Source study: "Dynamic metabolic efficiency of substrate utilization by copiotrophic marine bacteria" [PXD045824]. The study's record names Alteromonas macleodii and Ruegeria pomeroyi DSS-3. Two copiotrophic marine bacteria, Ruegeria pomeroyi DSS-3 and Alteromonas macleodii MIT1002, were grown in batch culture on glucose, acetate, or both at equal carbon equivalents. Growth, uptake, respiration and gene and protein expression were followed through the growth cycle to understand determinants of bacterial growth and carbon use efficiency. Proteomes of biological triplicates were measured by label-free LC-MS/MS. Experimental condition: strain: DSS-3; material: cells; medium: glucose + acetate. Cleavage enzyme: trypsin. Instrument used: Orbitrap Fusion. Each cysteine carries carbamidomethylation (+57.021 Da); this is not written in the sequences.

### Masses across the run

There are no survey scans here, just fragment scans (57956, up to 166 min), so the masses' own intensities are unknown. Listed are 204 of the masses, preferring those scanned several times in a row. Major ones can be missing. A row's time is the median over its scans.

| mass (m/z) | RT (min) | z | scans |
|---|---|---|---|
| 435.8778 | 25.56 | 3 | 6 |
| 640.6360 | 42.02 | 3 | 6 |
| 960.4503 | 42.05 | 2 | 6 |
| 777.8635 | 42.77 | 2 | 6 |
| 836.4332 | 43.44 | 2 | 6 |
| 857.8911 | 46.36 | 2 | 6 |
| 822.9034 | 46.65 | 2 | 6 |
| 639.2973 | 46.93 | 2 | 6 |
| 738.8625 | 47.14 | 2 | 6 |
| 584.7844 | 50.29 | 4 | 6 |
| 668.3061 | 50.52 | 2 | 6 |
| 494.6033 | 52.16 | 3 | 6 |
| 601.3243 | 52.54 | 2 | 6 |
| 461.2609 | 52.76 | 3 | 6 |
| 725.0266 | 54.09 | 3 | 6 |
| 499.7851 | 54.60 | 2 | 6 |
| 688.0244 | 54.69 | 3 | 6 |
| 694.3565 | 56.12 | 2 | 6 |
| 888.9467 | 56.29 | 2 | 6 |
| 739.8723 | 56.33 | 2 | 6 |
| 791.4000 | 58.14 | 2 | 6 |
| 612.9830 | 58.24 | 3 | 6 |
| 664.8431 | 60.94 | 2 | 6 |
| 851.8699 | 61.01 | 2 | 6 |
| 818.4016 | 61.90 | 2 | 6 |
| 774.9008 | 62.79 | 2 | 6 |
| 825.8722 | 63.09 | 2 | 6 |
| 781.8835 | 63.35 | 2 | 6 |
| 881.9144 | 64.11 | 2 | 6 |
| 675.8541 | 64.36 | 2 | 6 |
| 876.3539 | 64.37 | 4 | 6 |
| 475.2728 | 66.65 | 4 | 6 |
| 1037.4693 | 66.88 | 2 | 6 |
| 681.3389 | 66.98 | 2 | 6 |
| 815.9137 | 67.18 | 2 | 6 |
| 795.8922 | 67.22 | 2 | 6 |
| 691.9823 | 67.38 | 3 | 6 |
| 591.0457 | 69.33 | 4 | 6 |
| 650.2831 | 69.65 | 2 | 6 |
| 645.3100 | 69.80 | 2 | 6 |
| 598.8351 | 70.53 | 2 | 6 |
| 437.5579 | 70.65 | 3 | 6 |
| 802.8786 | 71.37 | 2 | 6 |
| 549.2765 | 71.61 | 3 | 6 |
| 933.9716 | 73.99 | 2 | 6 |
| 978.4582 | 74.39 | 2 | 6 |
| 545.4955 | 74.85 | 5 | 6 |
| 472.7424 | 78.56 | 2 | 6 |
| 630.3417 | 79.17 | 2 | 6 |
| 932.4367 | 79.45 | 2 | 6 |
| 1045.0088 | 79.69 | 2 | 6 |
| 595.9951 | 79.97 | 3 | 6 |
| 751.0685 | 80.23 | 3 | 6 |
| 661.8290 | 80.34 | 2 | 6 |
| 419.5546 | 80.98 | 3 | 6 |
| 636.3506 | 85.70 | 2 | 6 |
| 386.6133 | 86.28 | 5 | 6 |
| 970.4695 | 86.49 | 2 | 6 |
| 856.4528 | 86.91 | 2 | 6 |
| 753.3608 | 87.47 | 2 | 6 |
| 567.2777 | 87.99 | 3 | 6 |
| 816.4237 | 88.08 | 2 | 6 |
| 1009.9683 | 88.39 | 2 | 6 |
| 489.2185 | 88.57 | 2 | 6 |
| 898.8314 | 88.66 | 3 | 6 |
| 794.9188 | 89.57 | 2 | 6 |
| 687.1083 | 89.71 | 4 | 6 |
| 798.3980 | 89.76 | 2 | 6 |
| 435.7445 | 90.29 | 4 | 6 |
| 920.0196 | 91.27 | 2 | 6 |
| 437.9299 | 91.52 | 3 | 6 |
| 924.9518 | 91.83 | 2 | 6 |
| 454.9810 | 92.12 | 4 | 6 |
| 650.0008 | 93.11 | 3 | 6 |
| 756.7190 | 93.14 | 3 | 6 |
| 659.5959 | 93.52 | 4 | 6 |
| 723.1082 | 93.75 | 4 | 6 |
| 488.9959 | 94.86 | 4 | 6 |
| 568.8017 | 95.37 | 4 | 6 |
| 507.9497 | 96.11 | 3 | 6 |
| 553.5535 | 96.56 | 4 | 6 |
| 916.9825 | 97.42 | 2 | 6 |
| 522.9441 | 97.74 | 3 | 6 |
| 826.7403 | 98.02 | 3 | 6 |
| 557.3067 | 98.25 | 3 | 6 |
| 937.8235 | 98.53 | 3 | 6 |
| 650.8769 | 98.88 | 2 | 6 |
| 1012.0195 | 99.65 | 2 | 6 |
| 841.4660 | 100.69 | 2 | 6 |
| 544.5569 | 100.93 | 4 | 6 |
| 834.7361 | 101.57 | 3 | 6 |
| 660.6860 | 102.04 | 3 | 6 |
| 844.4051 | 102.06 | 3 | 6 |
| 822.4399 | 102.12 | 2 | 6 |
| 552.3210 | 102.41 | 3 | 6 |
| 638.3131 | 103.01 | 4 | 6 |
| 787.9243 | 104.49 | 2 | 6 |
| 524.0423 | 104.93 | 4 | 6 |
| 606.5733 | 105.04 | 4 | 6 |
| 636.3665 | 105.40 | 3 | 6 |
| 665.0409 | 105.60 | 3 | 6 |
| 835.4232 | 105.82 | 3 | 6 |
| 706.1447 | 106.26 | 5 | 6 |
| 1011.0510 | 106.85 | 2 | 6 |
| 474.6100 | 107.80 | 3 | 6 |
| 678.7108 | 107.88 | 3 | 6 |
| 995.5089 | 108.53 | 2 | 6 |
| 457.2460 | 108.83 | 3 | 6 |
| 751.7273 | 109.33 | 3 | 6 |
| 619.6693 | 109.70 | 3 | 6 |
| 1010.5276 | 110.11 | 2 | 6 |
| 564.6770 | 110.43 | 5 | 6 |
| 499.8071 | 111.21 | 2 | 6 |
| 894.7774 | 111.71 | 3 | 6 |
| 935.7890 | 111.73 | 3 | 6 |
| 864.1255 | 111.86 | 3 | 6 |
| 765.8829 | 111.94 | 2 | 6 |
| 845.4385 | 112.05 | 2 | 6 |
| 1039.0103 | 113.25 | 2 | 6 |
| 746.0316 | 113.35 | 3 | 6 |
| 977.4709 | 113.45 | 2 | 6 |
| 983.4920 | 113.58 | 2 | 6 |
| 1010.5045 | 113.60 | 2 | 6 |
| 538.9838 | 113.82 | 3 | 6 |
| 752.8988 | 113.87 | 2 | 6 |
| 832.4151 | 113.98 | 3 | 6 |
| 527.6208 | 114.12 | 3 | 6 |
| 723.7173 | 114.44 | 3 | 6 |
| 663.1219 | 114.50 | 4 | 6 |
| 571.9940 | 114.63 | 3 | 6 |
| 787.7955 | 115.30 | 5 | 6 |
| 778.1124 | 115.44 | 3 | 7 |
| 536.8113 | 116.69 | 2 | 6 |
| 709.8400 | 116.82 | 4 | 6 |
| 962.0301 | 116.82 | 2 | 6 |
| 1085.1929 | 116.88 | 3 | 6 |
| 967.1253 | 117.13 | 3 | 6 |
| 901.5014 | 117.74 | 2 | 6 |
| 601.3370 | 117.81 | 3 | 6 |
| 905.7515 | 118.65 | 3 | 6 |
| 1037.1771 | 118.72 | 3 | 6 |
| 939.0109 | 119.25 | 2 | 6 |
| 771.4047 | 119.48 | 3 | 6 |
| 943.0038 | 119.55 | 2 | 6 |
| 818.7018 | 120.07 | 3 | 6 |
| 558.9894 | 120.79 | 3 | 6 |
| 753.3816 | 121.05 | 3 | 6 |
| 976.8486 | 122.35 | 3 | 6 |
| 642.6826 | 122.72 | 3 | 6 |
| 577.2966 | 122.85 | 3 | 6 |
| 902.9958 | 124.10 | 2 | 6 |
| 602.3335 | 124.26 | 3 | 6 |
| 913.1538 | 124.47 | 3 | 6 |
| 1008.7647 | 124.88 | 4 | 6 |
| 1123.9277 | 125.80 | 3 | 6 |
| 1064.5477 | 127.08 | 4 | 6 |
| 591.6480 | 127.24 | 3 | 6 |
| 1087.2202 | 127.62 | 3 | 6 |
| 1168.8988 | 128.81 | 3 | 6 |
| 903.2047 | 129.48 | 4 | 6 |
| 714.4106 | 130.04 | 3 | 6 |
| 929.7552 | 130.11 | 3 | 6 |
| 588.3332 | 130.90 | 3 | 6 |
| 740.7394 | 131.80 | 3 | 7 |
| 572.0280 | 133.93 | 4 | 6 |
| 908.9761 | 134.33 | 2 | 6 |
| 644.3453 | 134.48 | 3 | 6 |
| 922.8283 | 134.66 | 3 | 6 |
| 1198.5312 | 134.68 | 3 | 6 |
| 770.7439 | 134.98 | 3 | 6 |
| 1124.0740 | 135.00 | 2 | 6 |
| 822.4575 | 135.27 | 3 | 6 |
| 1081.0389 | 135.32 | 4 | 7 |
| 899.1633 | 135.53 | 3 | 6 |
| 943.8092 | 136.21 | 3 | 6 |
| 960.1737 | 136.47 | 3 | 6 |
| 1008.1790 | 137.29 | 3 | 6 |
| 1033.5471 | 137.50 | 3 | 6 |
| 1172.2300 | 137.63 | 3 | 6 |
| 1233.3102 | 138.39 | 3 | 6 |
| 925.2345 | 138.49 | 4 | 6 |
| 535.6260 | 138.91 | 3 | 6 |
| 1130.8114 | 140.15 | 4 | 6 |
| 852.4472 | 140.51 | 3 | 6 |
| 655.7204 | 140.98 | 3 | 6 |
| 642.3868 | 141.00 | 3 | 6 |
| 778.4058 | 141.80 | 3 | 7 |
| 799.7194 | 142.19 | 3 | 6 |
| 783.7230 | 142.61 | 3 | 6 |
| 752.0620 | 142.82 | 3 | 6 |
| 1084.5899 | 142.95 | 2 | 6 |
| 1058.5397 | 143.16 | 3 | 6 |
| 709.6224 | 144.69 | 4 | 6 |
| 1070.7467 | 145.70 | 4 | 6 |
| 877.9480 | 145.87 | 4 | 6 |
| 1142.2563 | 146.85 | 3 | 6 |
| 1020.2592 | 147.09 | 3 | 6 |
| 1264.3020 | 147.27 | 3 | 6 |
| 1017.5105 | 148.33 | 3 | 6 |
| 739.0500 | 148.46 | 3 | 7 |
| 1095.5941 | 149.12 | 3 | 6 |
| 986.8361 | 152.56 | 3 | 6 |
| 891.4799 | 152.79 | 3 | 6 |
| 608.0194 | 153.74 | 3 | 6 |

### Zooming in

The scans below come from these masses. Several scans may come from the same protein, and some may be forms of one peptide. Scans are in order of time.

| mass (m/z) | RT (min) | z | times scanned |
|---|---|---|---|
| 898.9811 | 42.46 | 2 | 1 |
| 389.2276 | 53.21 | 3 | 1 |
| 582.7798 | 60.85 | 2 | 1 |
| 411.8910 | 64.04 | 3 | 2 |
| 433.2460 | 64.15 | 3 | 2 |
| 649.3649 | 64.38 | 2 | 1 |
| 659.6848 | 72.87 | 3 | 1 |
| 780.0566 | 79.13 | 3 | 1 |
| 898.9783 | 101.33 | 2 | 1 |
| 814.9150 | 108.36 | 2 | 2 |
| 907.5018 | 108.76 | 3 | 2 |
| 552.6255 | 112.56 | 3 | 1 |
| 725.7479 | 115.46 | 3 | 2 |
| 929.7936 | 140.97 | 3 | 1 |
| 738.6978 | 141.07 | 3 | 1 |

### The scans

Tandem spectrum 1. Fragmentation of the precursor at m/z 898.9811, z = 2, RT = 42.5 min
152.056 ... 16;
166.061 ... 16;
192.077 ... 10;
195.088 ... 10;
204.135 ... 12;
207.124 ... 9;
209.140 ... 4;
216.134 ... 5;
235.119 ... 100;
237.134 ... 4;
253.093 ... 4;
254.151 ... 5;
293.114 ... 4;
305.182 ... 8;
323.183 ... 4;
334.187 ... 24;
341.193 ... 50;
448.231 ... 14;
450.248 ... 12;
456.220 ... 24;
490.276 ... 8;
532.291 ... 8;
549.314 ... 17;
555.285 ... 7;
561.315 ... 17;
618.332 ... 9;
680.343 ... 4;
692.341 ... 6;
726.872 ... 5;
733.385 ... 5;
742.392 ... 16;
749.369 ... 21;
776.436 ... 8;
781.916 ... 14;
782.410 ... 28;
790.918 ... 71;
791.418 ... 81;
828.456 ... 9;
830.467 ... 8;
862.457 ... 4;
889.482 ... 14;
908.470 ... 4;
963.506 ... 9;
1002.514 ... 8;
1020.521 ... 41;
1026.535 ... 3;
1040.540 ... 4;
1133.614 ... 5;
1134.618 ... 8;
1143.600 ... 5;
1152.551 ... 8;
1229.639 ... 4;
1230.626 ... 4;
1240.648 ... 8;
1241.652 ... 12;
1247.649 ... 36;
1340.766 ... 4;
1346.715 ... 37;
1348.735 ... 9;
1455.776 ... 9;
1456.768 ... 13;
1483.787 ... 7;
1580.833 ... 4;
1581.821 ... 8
Proposed peptide: SKPHVNIGTIGHVDHGK via the M+1 peak
Certainty: 0.90
Also possible: nothing close
What each peak is: 235.12 internal PH, 791.42 y15++ isotope, 790.92 y15++, 341.19 y3+, 1020.52 y10+, 1346.72 y13+, 1247.65 y12+, 782.41 y15-NH3++, 456.22 y4+, 334.19 internal PHV, 749.37 y7+, 549.31 b5+, 561.32 internal PHVNI, 742.39 y14++, 889.48 precursor-H2O++, 781.92 y15-H2O++, 448.23 internal PHVN, 1456.77 b14+ isotope, 1241.65 b12+, 450.25 b4+, 204.14 y2+, 195.09 internal GH, 1455.78 b14+, 963.51 y9+, 207.12 internal PH-CO, 618.33 internal PHVNIG, 1134.62 y11+ isotope, 776.44 b7+, 1002.51 y10-H2O+, 532.29 b5-NH3+, 1483.79 y14+, 555.29 y5+, 692.34 y6+, 216.13 b2+, 733.39 y14-H2O++, 1133.61 y11+, 1230.63 y12-NH3+, 237.13 internal HV, 862.46 y8+, 1229.64 y12-H2O+, 1340.77 b13+, 1580.83 y15+, 209.14 internal HV-CO, 323.18 y3-H2O+, 253.09 internal DH

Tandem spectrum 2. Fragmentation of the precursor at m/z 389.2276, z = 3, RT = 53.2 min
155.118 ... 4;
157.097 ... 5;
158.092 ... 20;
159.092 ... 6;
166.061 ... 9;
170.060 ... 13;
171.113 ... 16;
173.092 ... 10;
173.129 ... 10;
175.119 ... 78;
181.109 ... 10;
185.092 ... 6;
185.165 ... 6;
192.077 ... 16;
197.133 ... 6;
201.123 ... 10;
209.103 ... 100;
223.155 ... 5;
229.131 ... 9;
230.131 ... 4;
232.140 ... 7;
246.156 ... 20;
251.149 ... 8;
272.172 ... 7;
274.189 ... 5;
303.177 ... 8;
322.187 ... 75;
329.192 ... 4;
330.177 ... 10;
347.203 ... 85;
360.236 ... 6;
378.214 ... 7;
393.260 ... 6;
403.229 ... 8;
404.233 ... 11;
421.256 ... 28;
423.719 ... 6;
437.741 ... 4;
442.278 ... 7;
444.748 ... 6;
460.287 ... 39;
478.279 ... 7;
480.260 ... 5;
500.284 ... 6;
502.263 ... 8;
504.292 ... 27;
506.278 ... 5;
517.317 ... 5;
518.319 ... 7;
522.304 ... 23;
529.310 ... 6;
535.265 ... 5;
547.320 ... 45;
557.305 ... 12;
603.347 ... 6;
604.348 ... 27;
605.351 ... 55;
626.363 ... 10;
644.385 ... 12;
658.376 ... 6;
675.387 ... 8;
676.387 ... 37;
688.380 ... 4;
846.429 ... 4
Proposed peptide: AHIVTPSITAR
Certainty: 0.99
Also possible: nothing close
What each peak is: 209.10 b2+, 347.20 y3+, 175.12 y1+, 322.19 b3+, 547.32 y5+, 460.29 y4+, 421.26 b4+, 504.29 b5-H2O+, 522.30 b5+, 158.09 y1-NH3+, 246.16 y2+, 626.36 y6-H2O+, 201.12 internal VT, 181.11 a2+, 173.13 internal VT-CO, 173.09 internal TA, 330.18 y3-NH3+, 229.13 y2-NH3+, 251.15 internal HI, 442.28 y4-H2O+, 529.31 y5-H2O+, 185.09 internal PS, 393.26 a4+, 223.16 internal HI-CO, 157.10 internal PS-CO, 688.38 b7-H2O+, 329.19 y3-H2O+

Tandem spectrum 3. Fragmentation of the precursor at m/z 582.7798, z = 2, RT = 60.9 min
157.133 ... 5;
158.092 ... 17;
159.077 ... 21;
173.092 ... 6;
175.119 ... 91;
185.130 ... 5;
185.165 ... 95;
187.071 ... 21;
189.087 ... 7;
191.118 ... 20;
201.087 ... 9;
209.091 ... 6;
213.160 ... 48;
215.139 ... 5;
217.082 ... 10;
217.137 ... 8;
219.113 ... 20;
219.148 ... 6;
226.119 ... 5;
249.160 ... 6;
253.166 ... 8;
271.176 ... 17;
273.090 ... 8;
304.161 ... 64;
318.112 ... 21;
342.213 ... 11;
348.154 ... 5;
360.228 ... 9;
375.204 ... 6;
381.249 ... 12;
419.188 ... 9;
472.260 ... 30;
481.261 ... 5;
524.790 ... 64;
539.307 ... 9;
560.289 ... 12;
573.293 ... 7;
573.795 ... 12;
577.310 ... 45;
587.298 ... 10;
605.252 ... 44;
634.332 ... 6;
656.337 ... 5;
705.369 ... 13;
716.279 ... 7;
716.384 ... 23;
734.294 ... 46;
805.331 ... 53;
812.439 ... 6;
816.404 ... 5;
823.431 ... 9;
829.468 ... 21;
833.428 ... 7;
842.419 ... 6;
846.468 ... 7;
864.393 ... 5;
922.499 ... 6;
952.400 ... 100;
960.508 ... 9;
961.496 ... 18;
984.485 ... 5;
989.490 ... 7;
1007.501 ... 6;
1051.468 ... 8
Proposed peptide: LVFAEGEDER
Certainty: 0.99
Also possible: nothing close
What each peak is: 952.40 y8+, 185.17 a2+, 175.12 y1+, 304.16 y2+, 805.33 y7+, 213.16 b2+, 734.29 y6+, 605.25 y5+, 219.11 internal FA, 191.12 internal FA-CO, 158.09 y1-NH3+, 342.21 b3-H2O+, 201.09 internal AE, 360.23 b3+, 419.19 y3+, 1051.47 y9+, 716.28 y6-H2O+, 173.09 internal AE-CO, 348.15 internal FAE
Further peaks fit a co-eluting peptide: DAMIRPTGFR, 2+, precursor 582.30. Ions: 187.07 b2+, 318.11 b3+, 577.31 y5+, 587.30 b5+, 842.42 b8+, 989.49 b9+

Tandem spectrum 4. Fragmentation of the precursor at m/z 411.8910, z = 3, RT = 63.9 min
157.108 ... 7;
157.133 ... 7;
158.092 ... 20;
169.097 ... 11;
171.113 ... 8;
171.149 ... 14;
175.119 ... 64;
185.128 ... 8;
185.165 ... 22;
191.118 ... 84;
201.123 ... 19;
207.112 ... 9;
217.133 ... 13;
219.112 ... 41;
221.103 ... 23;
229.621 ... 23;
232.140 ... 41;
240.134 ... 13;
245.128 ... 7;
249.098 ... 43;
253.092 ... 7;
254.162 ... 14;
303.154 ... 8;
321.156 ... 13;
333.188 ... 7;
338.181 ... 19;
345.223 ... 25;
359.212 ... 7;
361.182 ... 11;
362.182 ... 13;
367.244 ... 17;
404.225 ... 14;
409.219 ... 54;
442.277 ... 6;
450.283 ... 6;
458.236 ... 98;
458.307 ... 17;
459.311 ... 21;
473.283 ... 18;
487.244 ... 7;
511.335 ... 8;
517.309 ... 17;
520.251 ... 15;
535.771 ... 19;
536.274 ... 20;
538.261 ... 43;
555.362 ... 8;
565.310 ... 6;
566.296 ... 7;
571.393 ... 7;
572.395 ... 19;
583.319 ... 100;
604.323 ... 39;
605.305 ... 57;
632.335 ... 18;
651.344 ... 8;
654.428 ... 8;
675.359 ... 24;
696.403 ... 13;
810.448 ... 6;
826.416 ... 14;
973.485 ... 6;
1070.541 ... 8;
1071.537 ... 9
Proposed peptide: RPITDLEAYR
Certainty: 0.99
Also possible: nothing close
What each peak is: 583.32 b5+, 175.12 y1+, 409.22 y3+, 538.26 y4+, 158.09 y1-NH3+, 338.18 y2+, 367.24 b3+, 520.25 y4-H2O+, 254.16 b2+, 404.23 b7-H2O++, 321.16 y2-NH3+, 696.40 b6+, 651.34 y5+, 566.30 b5-NH3+, 157.11 y1-H2O+, 565.31 b5-H2O+, 450.28 b4-H2O+
Further peaks fit a co-eluting peptide: IVVEKPFGHDLASAR, 4+, precursor 410.48. Ions: 333.19 y3+, 517.31 y5+, 632.34 y6+, 826.42 y8+, 973.49 y9+, 1070.54 y10+

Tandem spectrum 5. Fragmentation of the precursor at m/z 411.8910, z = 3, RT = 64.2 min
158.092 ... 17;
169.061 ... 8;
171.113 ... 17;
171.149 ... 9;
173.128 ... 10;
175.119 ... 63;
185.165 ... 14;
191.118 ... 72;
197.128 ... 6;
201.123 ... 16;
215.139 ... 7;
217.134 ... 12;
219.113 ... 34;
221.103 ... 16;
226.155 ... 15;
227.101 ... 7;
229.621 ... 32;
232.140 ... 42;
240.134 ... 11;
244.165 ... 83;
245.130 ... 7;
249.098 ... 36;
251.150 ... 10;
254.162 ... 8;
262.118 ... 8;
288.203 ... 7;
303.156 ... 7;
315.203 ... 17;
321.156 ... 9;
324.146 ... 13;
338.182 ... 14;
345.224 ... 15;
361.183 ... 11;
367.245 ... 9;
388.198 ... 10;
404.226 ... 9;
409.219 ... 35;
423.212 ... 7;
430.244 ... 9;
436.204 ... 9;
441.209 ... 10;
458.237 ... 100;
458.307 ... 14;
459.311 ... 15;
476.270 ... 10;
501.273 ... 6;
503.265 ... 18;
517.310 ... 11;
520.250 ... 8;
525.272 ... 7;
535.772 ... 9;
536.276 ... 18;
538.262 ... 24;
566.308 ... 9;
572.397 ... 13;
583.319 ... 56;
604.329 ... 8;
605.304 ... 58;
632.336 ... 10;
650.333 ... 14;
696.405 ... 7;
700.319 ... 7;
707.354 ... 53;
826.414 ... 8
The same precursor as scan 4 and at about the same time. Shared peaks include scan 4's b2+, b3+, b5+, b6+, y1+, y2+, y3+ and y4+.
Proposed peptide: RPITDLEAYR
Certainty: 0.99
Also possible: nothing close
What each peak is: 175.12 y1+, 583.32 b5+, 409.22 y3+, 538.26 y4+, 158.09 y1-NH3+, 338.18 y2+, 367.25 b3+, 321.16 y2-NH3+, 404.23 b7-H2O++, 254.16 b2+, 520.25 y4-H2O+, 696.41 b6+

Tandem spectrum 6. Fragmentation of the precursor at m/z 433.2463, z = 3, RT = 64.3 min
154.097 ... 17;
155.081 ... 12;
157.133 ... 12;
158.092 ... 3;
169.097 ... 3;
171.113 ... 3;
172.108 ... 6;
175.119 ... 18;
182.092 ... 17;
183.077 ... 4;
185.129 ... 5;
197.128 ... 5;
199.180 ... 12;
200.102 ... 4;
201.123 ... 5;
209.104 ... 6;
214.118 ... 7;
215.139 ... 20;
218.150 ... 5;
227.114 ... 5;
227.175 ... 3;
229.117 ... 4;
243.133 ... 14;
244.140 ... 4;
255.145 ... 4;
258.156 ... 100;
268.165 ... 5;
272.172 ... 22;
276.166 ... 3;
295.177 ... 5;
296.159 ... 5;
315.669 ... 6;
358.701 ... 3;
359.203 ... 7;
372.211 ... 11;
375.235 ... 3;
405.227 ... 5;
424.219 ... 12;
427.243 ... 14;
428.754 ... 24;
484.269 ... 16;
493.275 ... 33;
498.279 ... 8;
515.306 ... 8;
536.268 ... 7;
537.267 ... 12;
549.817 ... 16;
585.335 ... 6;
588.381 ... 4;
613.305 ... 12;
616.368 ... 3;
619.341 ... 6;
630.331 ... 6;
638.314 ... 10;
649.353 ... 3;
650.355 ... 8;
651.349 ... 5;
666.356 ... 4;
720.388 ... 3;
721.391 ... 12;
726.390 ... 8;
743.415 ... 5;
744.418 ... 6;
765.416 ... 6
Proposed peptide: QAIEILDSRPR
Certainty: 0.99
Also possible: nothing close
What each peak is: 258.16 y4++, 493.28 y8++, 428.75 y7++, 272.17 y2+, 215.14 internal IE-CO, 175.12 y1+, 182.09 b2-H2O+, 484.27 y8-H2O++, 549.82 y9++, 427.24 precursor-H2O+++, 243.13 internal IE, 424.22 b4-H2O+, 199.18 internal IL-CO, 613.31 y5-NH3+, 157.13 internal AI-CO, 372.21 y6++, 498.28 y4-NH3+, 726.39 y6-NH3+, 515.31 y4+, 585.34 y10++, 172.11 a2+, 315.67 y5++, 630.33 y5+, 765.42 b7-H2O+, 295.18 b3-H2O+, 743.42 y6+, 201.12 internal LD-CO, 185.13 internal AI, 296.16 b3-NH3+, 255.15 y2-NH3+, 244.14 internal SR, 229.12 internal LD, 200.10 b2+, 183.08 b2-NH3+, 158.09 y1-NH3+, 227.18 internal IL

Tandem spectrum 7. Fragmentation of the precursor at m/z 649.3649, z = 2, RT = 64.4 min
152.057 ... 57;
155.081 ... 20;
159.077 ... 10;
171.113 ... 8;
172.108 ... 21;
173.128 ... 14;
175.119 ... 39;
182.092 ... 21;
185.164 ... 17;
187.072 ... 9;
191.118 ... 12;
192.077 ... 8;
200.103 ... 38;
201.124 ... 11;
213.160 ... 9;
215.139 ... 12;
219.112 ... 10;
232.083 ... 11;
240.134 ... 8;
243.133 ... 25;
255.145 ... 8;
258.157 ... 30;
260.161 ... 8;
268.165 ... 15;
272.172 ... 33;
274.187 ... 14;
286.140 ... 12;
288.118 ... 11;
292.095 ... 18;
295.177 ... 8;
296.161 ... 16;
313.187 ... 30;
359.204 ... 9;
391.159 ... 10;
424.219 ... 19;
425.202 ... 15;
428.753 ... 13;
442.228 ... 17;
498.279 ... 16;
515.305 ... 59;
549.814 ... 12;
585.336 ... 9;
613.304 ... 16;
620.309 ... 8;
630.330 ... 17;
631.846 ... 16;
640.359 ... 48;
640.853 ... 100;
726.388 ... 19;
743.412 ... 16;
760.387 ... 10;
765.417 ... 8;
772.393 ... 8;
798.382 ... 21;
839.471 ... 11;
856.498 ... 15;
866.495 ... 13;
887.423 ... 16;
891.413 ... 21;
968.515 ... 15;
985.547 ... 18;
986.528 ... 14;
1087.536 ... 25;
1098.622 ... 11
Same neutral mass as scan 6, at another charge and at about the same time. Shared peaks include that scan's y1+, y2+, y4+, y5+, y6+, y7++, y9++ and y10++.
Proposed peptide: QAIEILDSRPR
Certainty: 0.99
Also possible: nothing close
What each peak is: 640.85 precursor-NH3++, 515.31 y4+, 640.36 precursor-H2O++, 175.12 y1+, 200.10 b2+, 272.17 y2+, 313.19 b3+, 243.13 internal IE, 182.09 b2-H2O+, 172.11 a2+, 424.22 b4-H2O+, 726.39 y6-NH3+, 985.55 y8+, 630.33 y5+, 442.23 b4+, 613.30 y5-NH3+, 498.28 y4-NH3+, 296.16 b3-NH3+, 743.41 y6+, 425.20 b4-NH3+, 856.50 y7+, 968.52 y8-NH3+, 428.75 y7++, 215.14 internal IE-CO, 549.81 y9++, 839.47 y7-NH3+, 1098.62 y9+, 585.34 y10++, 765.42 b7-H2O+, 295.18 b3-H2O+, 255.15 y2-NH3+

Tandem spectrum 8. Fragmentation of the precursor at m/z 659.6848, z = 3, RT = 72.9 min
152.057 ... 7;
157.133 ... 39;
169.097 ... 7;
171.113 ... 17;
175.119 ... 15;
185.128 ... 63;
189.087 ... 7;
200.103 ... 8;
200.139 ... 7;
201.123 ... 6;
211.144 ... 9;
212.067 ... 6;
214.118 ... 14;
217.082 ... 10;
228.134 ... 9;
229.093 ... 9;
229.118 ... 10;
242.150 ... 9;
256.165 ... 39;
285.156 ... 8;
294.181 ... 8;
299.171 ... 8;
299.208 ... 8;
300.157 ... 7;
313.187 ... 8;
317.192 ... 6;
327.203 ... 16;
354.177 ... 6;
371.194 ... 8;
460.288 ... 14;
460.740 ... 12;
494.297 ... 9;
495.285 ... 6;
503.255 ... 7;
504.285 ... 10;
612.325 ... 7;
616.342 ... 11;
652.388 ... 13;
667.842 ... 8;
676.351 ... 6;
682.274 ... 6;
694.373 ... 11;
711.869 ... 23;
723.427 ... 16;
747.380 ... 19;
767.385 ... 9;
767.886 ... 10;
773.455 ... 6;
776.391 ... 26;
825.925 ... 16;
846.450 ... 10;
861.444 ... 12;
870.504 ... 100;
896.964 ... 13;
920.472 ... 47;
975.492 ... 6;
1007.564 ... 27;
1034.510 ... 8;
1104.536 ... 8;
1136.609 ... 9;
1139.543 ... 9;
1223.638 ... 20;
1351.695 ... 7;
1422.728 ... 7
Proposed peptide: LAAAVEAQSEHPIAEAITR
Certainty: 0.99
Also possible: nothing close
What each peak is: 870.50 y8+, 185.13 b2+, 157.13 a2+, 256.17 b3+, 1007.56 y9+, 776.39 y14++, 711.87 y13++, 1223.64 y11+, 825.93 y15++, 327.20 b4+, 175.12 y1+, 460.29 y4+, 214.12 internal AAA, 896.96 y17++, 861.44 y16++, 767.89 y14-H2O++ isotope, 217.08 internal SE, 229.12 internal VE, 504.29 y9++, 767.39 y14-H2O++, 1136.61 y10+, 242.15 internal AAV, 211.14 internal PI, 200.10 internal AQ, 299.21 a4+, 313.19 internal AAAV, 371.19 internal AAVE, 667.84 y12-NH3++, 189.09 internal SE-CO, 1422.73 y13+, 612.33 y11++, 300.16 internal AVE, 1351.70 y12+, 676.35 y12++, 773.46 y7+, 201.12 internal VE-CO, 495.29 y9-H2O++
Further peaks fit a co-eluting peptide: VANNPEAESLFK, 2+, precursor 659.84. Ions: 171.11 b2+, 285.16 b3+, 294.18 y2+, 494.30 y4+, 694.37 y6+, 920.47 y8+, 1034.51 y9+

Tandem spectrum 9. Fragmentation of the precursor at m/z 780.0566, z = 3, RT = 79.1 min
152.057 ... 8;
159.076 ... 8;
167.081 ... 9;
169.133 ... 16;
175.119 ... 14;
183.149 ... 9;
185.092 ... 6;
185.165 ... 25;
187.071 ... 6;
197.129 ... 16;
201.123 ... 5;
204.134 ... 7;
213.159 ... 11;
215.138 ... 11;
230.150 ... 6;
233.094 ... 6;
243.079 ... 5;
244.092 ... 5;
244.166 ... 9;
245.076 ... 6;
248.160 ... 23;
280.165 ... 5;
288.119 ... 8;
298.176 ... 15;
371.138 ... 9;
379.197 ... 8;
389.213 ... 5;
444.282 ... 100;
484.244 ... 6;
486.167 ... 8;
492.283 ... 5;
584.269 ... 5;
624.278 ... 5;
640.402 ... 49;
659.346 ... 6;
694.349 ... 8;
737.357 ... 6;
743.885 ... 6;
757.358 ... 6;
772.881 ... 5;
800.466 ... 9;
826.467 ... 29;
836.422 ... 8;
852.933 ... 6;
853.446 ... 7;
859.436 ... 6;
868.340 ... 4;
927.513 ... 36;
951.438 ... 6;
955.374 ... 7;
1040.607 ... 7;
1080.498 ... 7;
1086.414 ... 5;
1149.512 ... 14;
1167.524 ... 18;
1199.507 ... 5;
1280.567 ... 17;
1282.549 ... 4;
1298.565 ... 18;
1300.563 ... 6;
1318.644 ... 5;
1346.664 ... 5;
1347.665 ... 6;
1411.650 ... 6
Proposed peptide: VLDGQSHVDESMITGEPVPVTK
Certainty: 0.99
Also possible: nothing close
What each peak is: 444.28 y4+, 640.40 y6+, 927.51 y9+, 826.47 y8+, 185.17 a2+, 248.16 y2+, 1298.57 b12+, 1167.52 b11+, 1280.57 b12-H2O+, 197.13 internal PV, 169.13 internal PV-CO, 298.18 internal PVT, 1149.51 b11-H2O+, 215.14 internal IT, 213.16 b2+, 159.08 internal TG, 288.12 internal TGE, 836.42 b8+, 1080.50 b10+, 230.15 y2-H2O+, 1411.65 b13+, 245.08 internal DE, 737.36 b7+, 187.07 internal GE, 280.17 internal PVT-H2O, 201.12 internal VT, 584.27 b11++

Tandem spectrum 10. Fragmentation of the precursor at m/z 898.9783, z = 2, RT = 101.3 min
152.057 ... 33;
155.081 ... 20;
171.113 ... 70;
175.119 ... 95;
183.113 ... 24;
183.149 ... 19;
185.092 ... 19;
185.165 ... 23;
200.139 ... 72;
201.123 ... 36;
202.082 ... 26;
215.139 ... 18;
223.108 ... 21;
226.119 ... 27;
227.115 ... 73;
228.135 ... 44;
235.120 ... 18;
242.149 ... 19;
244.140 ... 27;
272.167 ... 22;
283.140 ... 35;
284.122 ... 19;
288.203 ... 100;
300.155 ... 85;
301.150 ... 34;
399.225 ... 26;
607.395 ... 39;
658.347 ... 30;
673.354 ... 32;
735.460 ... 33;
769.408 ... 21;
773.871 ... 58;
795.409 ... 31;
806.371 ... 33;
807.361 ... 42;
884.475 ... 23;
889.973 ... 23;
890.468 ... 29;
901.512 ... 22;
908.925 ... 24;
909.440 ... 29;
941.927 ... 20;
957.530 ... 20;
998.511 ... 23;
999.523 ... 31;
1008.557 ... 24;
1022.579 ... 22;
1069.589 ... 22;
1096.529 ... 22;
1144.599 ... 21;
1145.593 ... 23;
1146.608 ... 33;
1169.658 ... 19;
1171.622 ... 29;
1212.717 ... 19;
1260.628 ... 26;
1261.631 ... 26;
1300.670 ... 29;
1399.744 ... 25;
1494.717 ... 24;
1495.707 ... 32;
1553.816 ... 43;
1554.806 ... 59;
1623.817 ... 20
Proposed peptide: SRPSPEELAEITLGAAR
Certainty: 0.90
Also possible: nothing close
What each peak is: 175.12 y1+, 227.12 b2-NH3+, 1554.81 y15+ isotope, 1553.82 y15+, 890.47 precursor-NH3++, 244.14 b2+, 884.48 y9-NH3+, 889.97 precursor-H2O++, 1096.53 b10+, 901.51 y9+

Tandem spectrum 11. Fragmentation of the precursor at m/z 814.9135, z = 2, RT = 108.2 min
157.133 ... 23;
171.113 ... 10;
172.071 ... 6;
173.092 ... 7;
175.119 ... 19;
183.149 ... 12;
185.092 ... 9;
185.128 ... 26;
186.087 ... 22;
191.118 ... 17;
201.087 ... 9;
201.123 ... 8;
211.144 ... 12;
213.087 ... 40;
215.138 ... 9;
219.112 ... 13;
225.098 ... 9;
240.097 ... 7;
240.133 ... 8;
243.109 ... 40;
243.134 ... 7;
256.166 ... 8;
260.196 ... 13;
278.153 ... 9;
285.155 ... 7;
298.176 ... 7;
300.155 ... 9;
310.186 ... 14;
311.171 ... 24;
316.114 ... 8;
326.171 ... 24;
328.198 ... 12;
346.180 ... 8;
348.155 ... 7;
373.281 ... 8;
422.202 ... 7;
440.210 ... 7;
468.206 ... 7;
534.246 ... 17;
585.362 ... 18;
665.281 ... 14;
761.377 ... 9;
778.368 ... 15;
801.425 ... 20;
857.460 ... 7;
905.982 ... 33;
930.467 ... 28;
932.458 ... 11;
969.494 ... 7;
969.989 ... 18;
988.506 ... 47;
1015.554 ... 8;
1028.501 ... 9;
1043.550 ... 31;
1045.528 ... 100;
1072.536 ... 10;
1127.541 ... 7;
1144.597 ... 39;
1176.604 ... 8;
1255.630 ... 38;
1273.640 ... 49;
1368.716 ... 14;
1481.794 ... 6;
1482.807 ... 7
Proposed peptide: ANGIEVGPILMGMGNR
Certainty: 0.99
Also possible: nothing close
What each peak is: 1045.53 y10+, 1273.64 y12+, 988.51 y9+, 243.11 b3+, 1144.60 y11+, 1255.63 y12-H2O+, 186.09 b2+, 175.12 y1+, 534.25 y5+, 778.37 y7+, 665.28 y6+, 1368.72 y13-H2O+, 183.15 internal PI-CO, 211.14 internal PI, 171.11 internal GI, 215.14 internal IE-CO, 300.16 internal GIE, 1028.50 y10-NH3+, 225.10 b3-H2O+, 346.18 y3+, 285.16 internal NGI, 243.13 internal IE, 468.21 b5-NH3+, 172.07 internal NG

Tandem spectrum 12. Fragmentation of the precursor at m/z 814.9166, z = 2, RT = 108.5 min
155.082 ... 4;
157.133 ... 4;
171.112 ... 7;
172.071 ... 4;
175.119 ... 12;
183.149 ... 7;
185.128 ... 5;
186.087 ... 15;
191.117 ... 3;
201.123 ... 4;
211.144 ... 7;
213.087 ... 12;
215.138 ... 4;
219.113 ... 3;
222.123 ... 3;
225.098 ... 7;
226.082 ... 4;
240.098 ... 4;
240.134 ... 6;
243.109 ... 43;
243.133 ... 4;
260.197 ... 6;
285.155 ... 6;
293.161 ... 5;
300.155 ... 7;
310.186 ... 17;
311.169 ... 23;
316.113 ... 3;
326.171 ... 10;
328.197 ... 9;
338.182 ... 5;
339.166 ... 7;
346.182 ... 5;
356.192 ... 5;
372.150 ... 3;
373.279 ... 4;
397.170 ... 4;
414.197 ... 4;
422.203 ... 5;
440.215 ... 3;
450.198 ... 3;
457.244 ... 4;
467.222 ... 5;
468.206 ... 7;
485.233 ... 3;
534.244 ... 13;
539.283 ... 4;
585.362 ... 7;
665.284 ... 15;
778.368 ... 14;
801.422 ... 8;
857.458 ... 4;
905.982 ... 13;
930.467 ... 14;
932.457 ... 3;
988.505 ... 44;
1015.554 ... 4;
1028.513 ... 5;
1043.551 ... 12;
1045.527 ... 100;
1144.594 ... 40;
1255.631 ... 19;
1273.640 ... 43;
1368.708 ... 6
Same precursor as scan 11 and at about the same time. Shared peaks include that scan's y3+, y5+, y6+, y7+, y9+, y10+, y11+ and y12+.
Proposed peptide: ANGIEVGPILMGMGNR
Certainty: 0.99
Also possible: nothing close
What each peak is: 1045.53 y10+, 988.51 y9+, 1273.64 y12+, 243.11 b3+, 1144.59 y11+, 1255.63 y12-H2O+, 665.28 y6+, 186.09 b2+, 778.37 y7+, 534.24 y5+, 175.12 y1+, 328.20 a4+, 300.16 internal GIE, 183.15 internal PI-CO, 211.14 internal PI, 171.11 internal GI, 339.17 b4-NH3+, 225.10 b3-H2O+, 468.21 b5-NH3+, 285.16 internal NGI, 1368.71 y13-H2O+, 467.22 b5-H2O+, 346.18 y3+, 356.19 b4+, 338.18 b4-H2O+, 414.20 internal NGIE, 243.13 internal IE, 155.08 internal GP, 215.14 internal IE-CO, 172.07 internal NG, 226.08 b3-NH3+, 485.23 b5+

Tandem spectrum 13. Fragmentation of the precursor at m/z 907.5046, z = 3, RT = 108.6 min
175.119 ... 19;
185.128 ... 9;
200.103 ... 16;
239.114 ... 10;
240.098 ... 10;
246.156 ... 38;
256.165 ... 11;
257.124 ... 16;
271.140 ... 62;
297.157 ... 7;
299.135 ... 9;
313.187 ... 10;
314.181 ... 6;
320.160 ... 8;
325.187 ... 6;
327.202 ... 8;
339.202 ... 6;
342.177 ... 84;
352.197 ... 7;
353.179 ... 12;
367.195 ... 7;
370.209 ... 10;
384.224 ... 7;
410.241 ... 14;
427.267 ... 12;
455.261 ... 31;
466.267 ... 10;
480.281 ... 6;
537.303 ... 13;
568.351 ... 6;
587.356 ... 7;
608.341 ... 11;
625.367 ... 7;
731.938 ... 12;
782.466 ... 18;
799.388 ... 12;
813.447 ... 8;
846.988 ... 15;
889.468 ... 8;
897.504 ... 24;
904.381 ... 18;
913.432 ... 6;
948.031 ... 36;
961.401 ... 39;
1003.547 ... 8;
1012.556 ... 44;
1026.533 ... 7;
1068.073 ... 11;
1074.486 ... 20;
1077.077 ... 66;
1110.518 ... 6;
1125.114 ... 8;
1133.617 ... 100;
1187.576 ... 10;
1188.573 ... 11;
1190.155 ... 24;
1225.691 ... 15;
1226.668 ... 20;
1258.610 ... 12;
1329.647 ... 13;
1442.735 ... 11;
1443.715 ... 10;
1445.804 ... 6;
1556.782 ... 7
Proposed peptide: AAQAILEETTETPILIGRPEVIEAR
Certainty: 0.90
Also possible: nothing close
What each peak is: 1133.62 y20++, 342.18 b4+, 1077.08 y19++, 271.14 b3+, 1012.56 y18++, 246.16 y2+, 948.03 y17++, 455.26 b5+, 1190.16 y21++, 897.50 y16++, 175.12 y1+, 782.47 y14++, 200.10 internal AQ, 1225.69 y22++, 846.99 y15++, 731.94 y13++, 427.27 a5+, 1258.61 b12+, 1068.07 y19-H2O++, 313.19 internal QAI, 185.13 internal AI, 1125.11 y20-NH3++, 1003.55 y18-H2O++, 813.45 y7+, 384.22 internal AQAI, 587.36 y5+, 314.18 a4+, 568.35 b6+
Further peaks fit a co-eluting peptide: QQIIAALLGPGGEEEMR, 2+, precursor 906.47. Ions: 257.12 b2+, 370.21 b3+, 625.37 b6+, 904.38 y8+, 961.40 y9+, 1074.49 y10+, 1187.58 y11+, 1329.65 y13+, 1442.74 y14+

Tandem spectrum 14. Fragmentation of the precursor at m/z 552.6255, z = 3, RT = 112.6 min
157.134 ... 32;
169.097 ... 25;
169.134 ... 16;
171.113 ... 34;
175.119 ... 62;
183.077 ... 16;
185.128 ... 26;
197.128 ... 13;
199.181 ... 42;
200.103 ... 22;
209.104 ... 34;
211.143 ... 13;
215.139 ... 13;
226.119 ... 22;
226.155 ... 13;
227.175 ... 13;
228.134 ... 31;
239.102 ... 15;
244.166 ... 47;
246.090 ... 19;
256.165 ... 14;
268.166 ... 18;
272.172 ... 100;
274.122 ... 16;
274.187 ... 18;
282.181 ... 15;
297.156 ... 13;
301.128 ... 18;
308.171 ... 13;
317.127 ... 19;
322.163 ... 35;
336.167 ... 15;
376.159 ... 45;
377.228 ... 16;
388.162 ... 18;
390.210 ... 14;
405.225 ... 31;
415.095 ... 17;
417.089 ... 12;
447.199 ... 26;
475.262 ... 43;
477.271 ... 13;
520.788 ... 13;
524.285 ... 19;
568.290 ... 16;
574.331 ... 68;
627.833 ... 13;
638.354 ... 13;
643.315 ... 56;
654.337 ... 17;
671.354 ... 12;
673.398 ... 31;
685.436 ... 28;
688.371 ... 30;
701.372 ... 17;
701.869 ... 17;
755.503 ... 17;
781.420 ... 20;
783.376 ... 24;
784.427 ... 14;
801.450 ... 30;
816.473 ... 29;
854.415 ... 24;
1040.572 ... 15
Proposed peptide: GLLNMAAIAGTPVAHYG
Certainty: 0.90
Also possible: nothing close
What each peak is: 643.32 y6+, 376.16 y3+, 322.16 y6++, 171.11 b2+, 447.20 y4+, 854.42 y9-H2O+, 783.38 y8-H2O+, 654.34 b7-NH3+, 239.10 y2+, 784.43 b8+, 671.35 b7+

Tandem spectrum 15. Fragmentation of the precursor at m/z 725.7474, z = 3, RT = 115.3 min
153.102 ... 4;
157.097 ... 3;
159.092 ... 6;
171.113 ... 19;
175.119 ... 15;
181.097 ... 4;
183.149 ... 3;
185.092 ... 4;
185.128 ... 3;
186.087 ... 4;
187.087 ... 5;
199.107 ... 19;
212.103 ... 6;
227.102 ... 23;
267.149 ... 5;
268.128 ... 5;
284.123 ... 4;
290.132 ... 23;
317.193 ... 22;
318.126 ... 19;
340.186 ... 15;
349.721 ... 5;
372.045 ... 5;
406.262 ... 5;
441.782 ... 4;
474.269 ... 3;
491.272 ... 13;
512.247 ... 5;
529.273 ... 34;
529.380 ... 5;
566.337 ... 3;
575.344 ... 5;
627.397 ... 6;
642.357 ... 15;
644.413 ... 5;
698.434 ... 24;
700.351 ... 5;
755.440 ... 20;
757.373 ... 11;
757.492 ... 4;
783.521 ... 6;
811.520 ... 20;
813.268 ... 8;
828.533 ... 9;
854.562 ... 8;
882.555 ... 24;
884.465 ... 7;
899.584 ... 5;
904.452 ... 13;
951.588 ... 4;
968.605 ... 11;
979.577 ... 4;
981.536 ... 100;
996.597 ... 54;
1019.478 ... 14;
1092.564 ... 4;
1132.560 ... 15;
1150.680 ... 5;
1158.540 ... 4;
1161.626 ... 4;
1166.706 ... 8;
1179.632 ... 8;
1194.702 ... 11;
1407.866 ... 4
Proposed peptide: RPIIFALANPTPEILPDAAR
Certainty: 0.99
Also possible: nothing close
What each peak is: 981.54 y9+, 996.60 b9+, 529.27 y5+, 882.56 b8+, 698.43 b6+, 227.10 internal PE, 317.19 y3+, 755.44 y7+, 811.52 b7+, 171.11 internal PT-CO, 199.11 internal PT, 340.19 internal PEI, 642.36 y6+, 175.12 y1+, 491.27 y9++, 1194.70 b11+, 968.61 a9+, 1166.71 a11+, 854.56 a8+, 1179.63 y11+, 212.10 internal NP, 783.52 a7+, 627.40 b5+, 349.72 b6++, 406.26 b7++, 512.25 y5-NH3+, 186.09 internal AN, 284.12 internal PDA, 1161.63 y11-H2O+, 441.78 b8++, 979.58 b9-NH3+, 181.10 internal PT-H2O, 185.13 internal AL
Further peaks fit a co-eluting peptide: SPTYATEGMCATSHPLAAQVALDLLKR, 4+, precursor 726.12. Ions: 185.09 b2+, 529.38 y4+, 644.41 y5+, 757.49 y6+, 828.53 y7+, 1407.87 y13+

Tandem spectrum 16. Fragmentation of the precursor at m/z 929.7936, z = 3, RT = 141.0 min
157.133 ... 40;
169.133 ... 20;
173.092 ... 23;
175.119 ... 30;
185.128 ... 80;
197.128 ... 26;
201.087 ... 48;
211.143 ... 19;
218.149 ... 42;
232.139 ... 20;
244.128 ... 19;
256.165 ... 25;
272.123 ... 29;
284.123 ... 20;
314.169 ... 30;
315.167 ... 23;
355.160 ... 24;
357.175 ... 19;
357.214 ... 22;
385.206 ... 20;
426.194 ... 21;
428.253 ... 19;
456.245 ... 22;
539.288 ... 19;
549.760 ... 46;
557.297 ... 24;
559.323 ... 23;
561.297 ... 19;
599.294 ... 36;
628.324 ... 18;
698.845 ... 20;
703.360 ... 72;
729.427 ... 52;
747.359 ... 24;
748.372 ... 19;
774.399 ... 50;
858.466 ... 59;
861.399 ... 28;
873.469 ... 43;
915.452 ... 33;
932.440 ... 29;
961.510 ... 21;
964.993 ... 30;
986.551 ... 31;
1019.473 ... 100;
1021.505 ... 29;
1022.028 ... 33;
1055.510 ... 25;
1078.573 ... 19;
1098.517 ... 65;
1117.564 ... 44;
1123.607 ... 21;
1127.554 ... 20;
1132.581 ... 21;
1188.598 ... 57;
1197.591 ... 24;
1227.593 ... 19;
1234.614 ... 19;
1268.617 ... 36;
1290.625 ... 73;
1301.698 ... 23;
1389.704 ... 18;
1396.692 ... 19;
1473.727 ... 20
Proposed peptide: GALDVGATEINDAMQIACVEGIAELAR
Certainty: 0.90
Also possible: nothing close
What each peak is: 858.47 y8+, 1188.60 y11+, 729.43 y7+, 1117.56 y10+, 175.12 y1+, 559.32 y5+, 1301.70 y12+, 456.25 b5+, 1227.59 b13+, 357.18 b4+

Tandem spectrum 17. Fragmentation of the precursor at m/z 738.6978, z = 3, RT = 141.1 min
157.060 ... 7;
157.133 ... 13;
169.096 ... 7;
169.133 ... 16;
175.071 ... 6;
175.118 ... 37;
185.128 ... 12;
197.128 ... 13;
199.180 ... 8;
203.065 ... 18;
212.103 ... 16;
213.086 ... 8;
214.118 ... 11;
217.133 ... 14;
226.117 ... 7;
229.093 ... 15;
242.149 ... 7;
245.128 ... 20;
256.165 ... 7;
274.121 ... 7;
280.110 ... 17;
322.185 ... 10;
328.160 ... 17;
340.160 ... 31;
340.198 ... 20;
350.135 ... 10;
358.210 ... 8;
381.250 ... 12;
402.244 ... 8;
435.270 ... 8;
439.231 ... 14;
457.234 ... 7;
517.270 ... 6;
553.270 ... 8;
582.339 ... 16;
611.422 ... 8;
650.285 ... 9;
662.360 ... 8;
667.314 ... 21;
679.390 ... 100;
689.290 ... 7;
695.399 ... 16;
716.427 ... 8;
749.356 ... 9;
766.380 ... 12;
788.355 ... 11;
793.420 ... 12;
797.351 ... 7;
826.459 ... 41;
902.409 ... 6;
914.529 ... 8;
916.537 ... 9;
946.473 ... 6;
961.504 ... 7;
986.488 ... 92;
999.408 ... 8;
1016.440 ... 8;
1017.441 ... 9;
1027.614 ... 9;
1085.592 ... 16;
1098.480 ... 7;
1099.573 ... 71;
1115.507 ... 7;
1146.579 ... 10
Proposed peptide: SDFPNQVNNVLCFPFIFR
Certainty: 0.99
Also possible: nothing close
What each peak is: 679.39 y5+, 986.49 y7+, 1099.57 y8+, 826.46 y6+, 175.12 y1+, 340.16 internal PNQ, 667.31 internal PNQVNN, 245.13 internal FP, 340.20 y5++, 203.07 b2+, 328.16 internal VNN, 212.10 internal PN, 582.34 y4+, 229.09 internal NN, 439.23 internal PNQV, 217.13 internal FP-CO, 788.36 b7+, 214.12 internal VN, 350.14 b3+, 322.19 y2+, 1017.44 b9+ isotope, 435.27 y3+, 662.36 y5-NH3+, 999.41 b9-NH3+, 358.21 internal PFI, 553.27 internal PNQVN, 1016.44 b9+, 1098.48 b10-NH3+, 1115.51 b10+, 274.12 internal LC, 689.29 b6+, 175.07 a2+

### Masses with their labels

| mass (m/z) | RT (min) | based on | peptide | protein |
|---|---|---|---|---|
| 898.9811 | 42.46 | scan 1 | SKPHVNIGTIGHVDHGK via the M+1 peak | tuf1 |
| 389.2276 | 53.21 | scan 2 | AHIVTPSITAR | Malate dehydrogenase (Q5LPB6) |
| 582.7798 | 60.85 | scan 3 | LVFAEGEDER | Malate dehydrogenase (Q5LPB6) |
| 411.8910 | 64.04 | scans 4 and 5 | RPITDLEAYR | Malate dehydrogenase (Q5LPB6) |
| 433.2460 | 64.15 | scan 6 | QAIEILDSRPR | Malate dehydrogenase (Q5LPB6) |
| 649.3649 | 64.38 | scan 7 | QAIEILDSRPR | Malate dehydrogenase (Q5LPB6) |
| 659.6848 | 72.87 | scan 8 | LAAAVEAQSEHPIAEAITR | Copper-translocating P-type ATPase (Q5LVA8) |
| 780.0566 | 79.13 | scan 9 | VLDGQSHVDESMITGEPVPVTK | Copper-translocating P-type ATPase (Q5LVA8) |
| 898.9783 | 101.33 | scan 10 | SRPSPEELAEITLGAAR | Malate dehydrogenase (Q5LPB6) |
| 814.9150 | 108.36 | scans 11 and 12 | ANGIEVGPILMGMGNR | Malate dehydrogenase (Q5LPB6) |
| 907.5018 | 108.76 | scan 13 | AAQAILEETTETPILIGRPEVIEAR | Malate dehydrogenase (Q5LPB6) |
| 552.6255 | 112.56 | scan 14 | GLLNMAAIAGTPVAHYG | Malate dehydrogenase (Q5LPB6) |
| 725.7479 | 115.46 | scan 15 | RPIIFALANPTPEILPDAAR | Malate dehydrogenase (Q5LPB6) |
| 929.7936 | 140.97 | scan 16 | GALDVGATEINDAMQIACVEGIAELAR | Malate dehydrogenase (Q5LPB6) |
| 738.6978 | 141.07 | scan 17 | SDFPNQVNNVLCFPFIFR | Malate dehydrogenase (Q5LPB6) |

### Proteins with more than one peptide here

- Scans 2, 3, 4, 5, 6, 7, 10, 11, 12, 13, 14, 15, 16 and 17: 11 peptides of Malate dehydrogenase (SPO2932, Q5LPB6). These scans cover residues 281-300, 313-357, 409-418, 446-455, 459-483, 602-618, 650-660 and 714-757 of its 757 residues.
- Scans 8 and 9: 2 peptides of Copper-translocating P-type ATPase (SPO0794, Q5LVA8). These scans cover residues 337-358 and 528-546 of its 828 residues.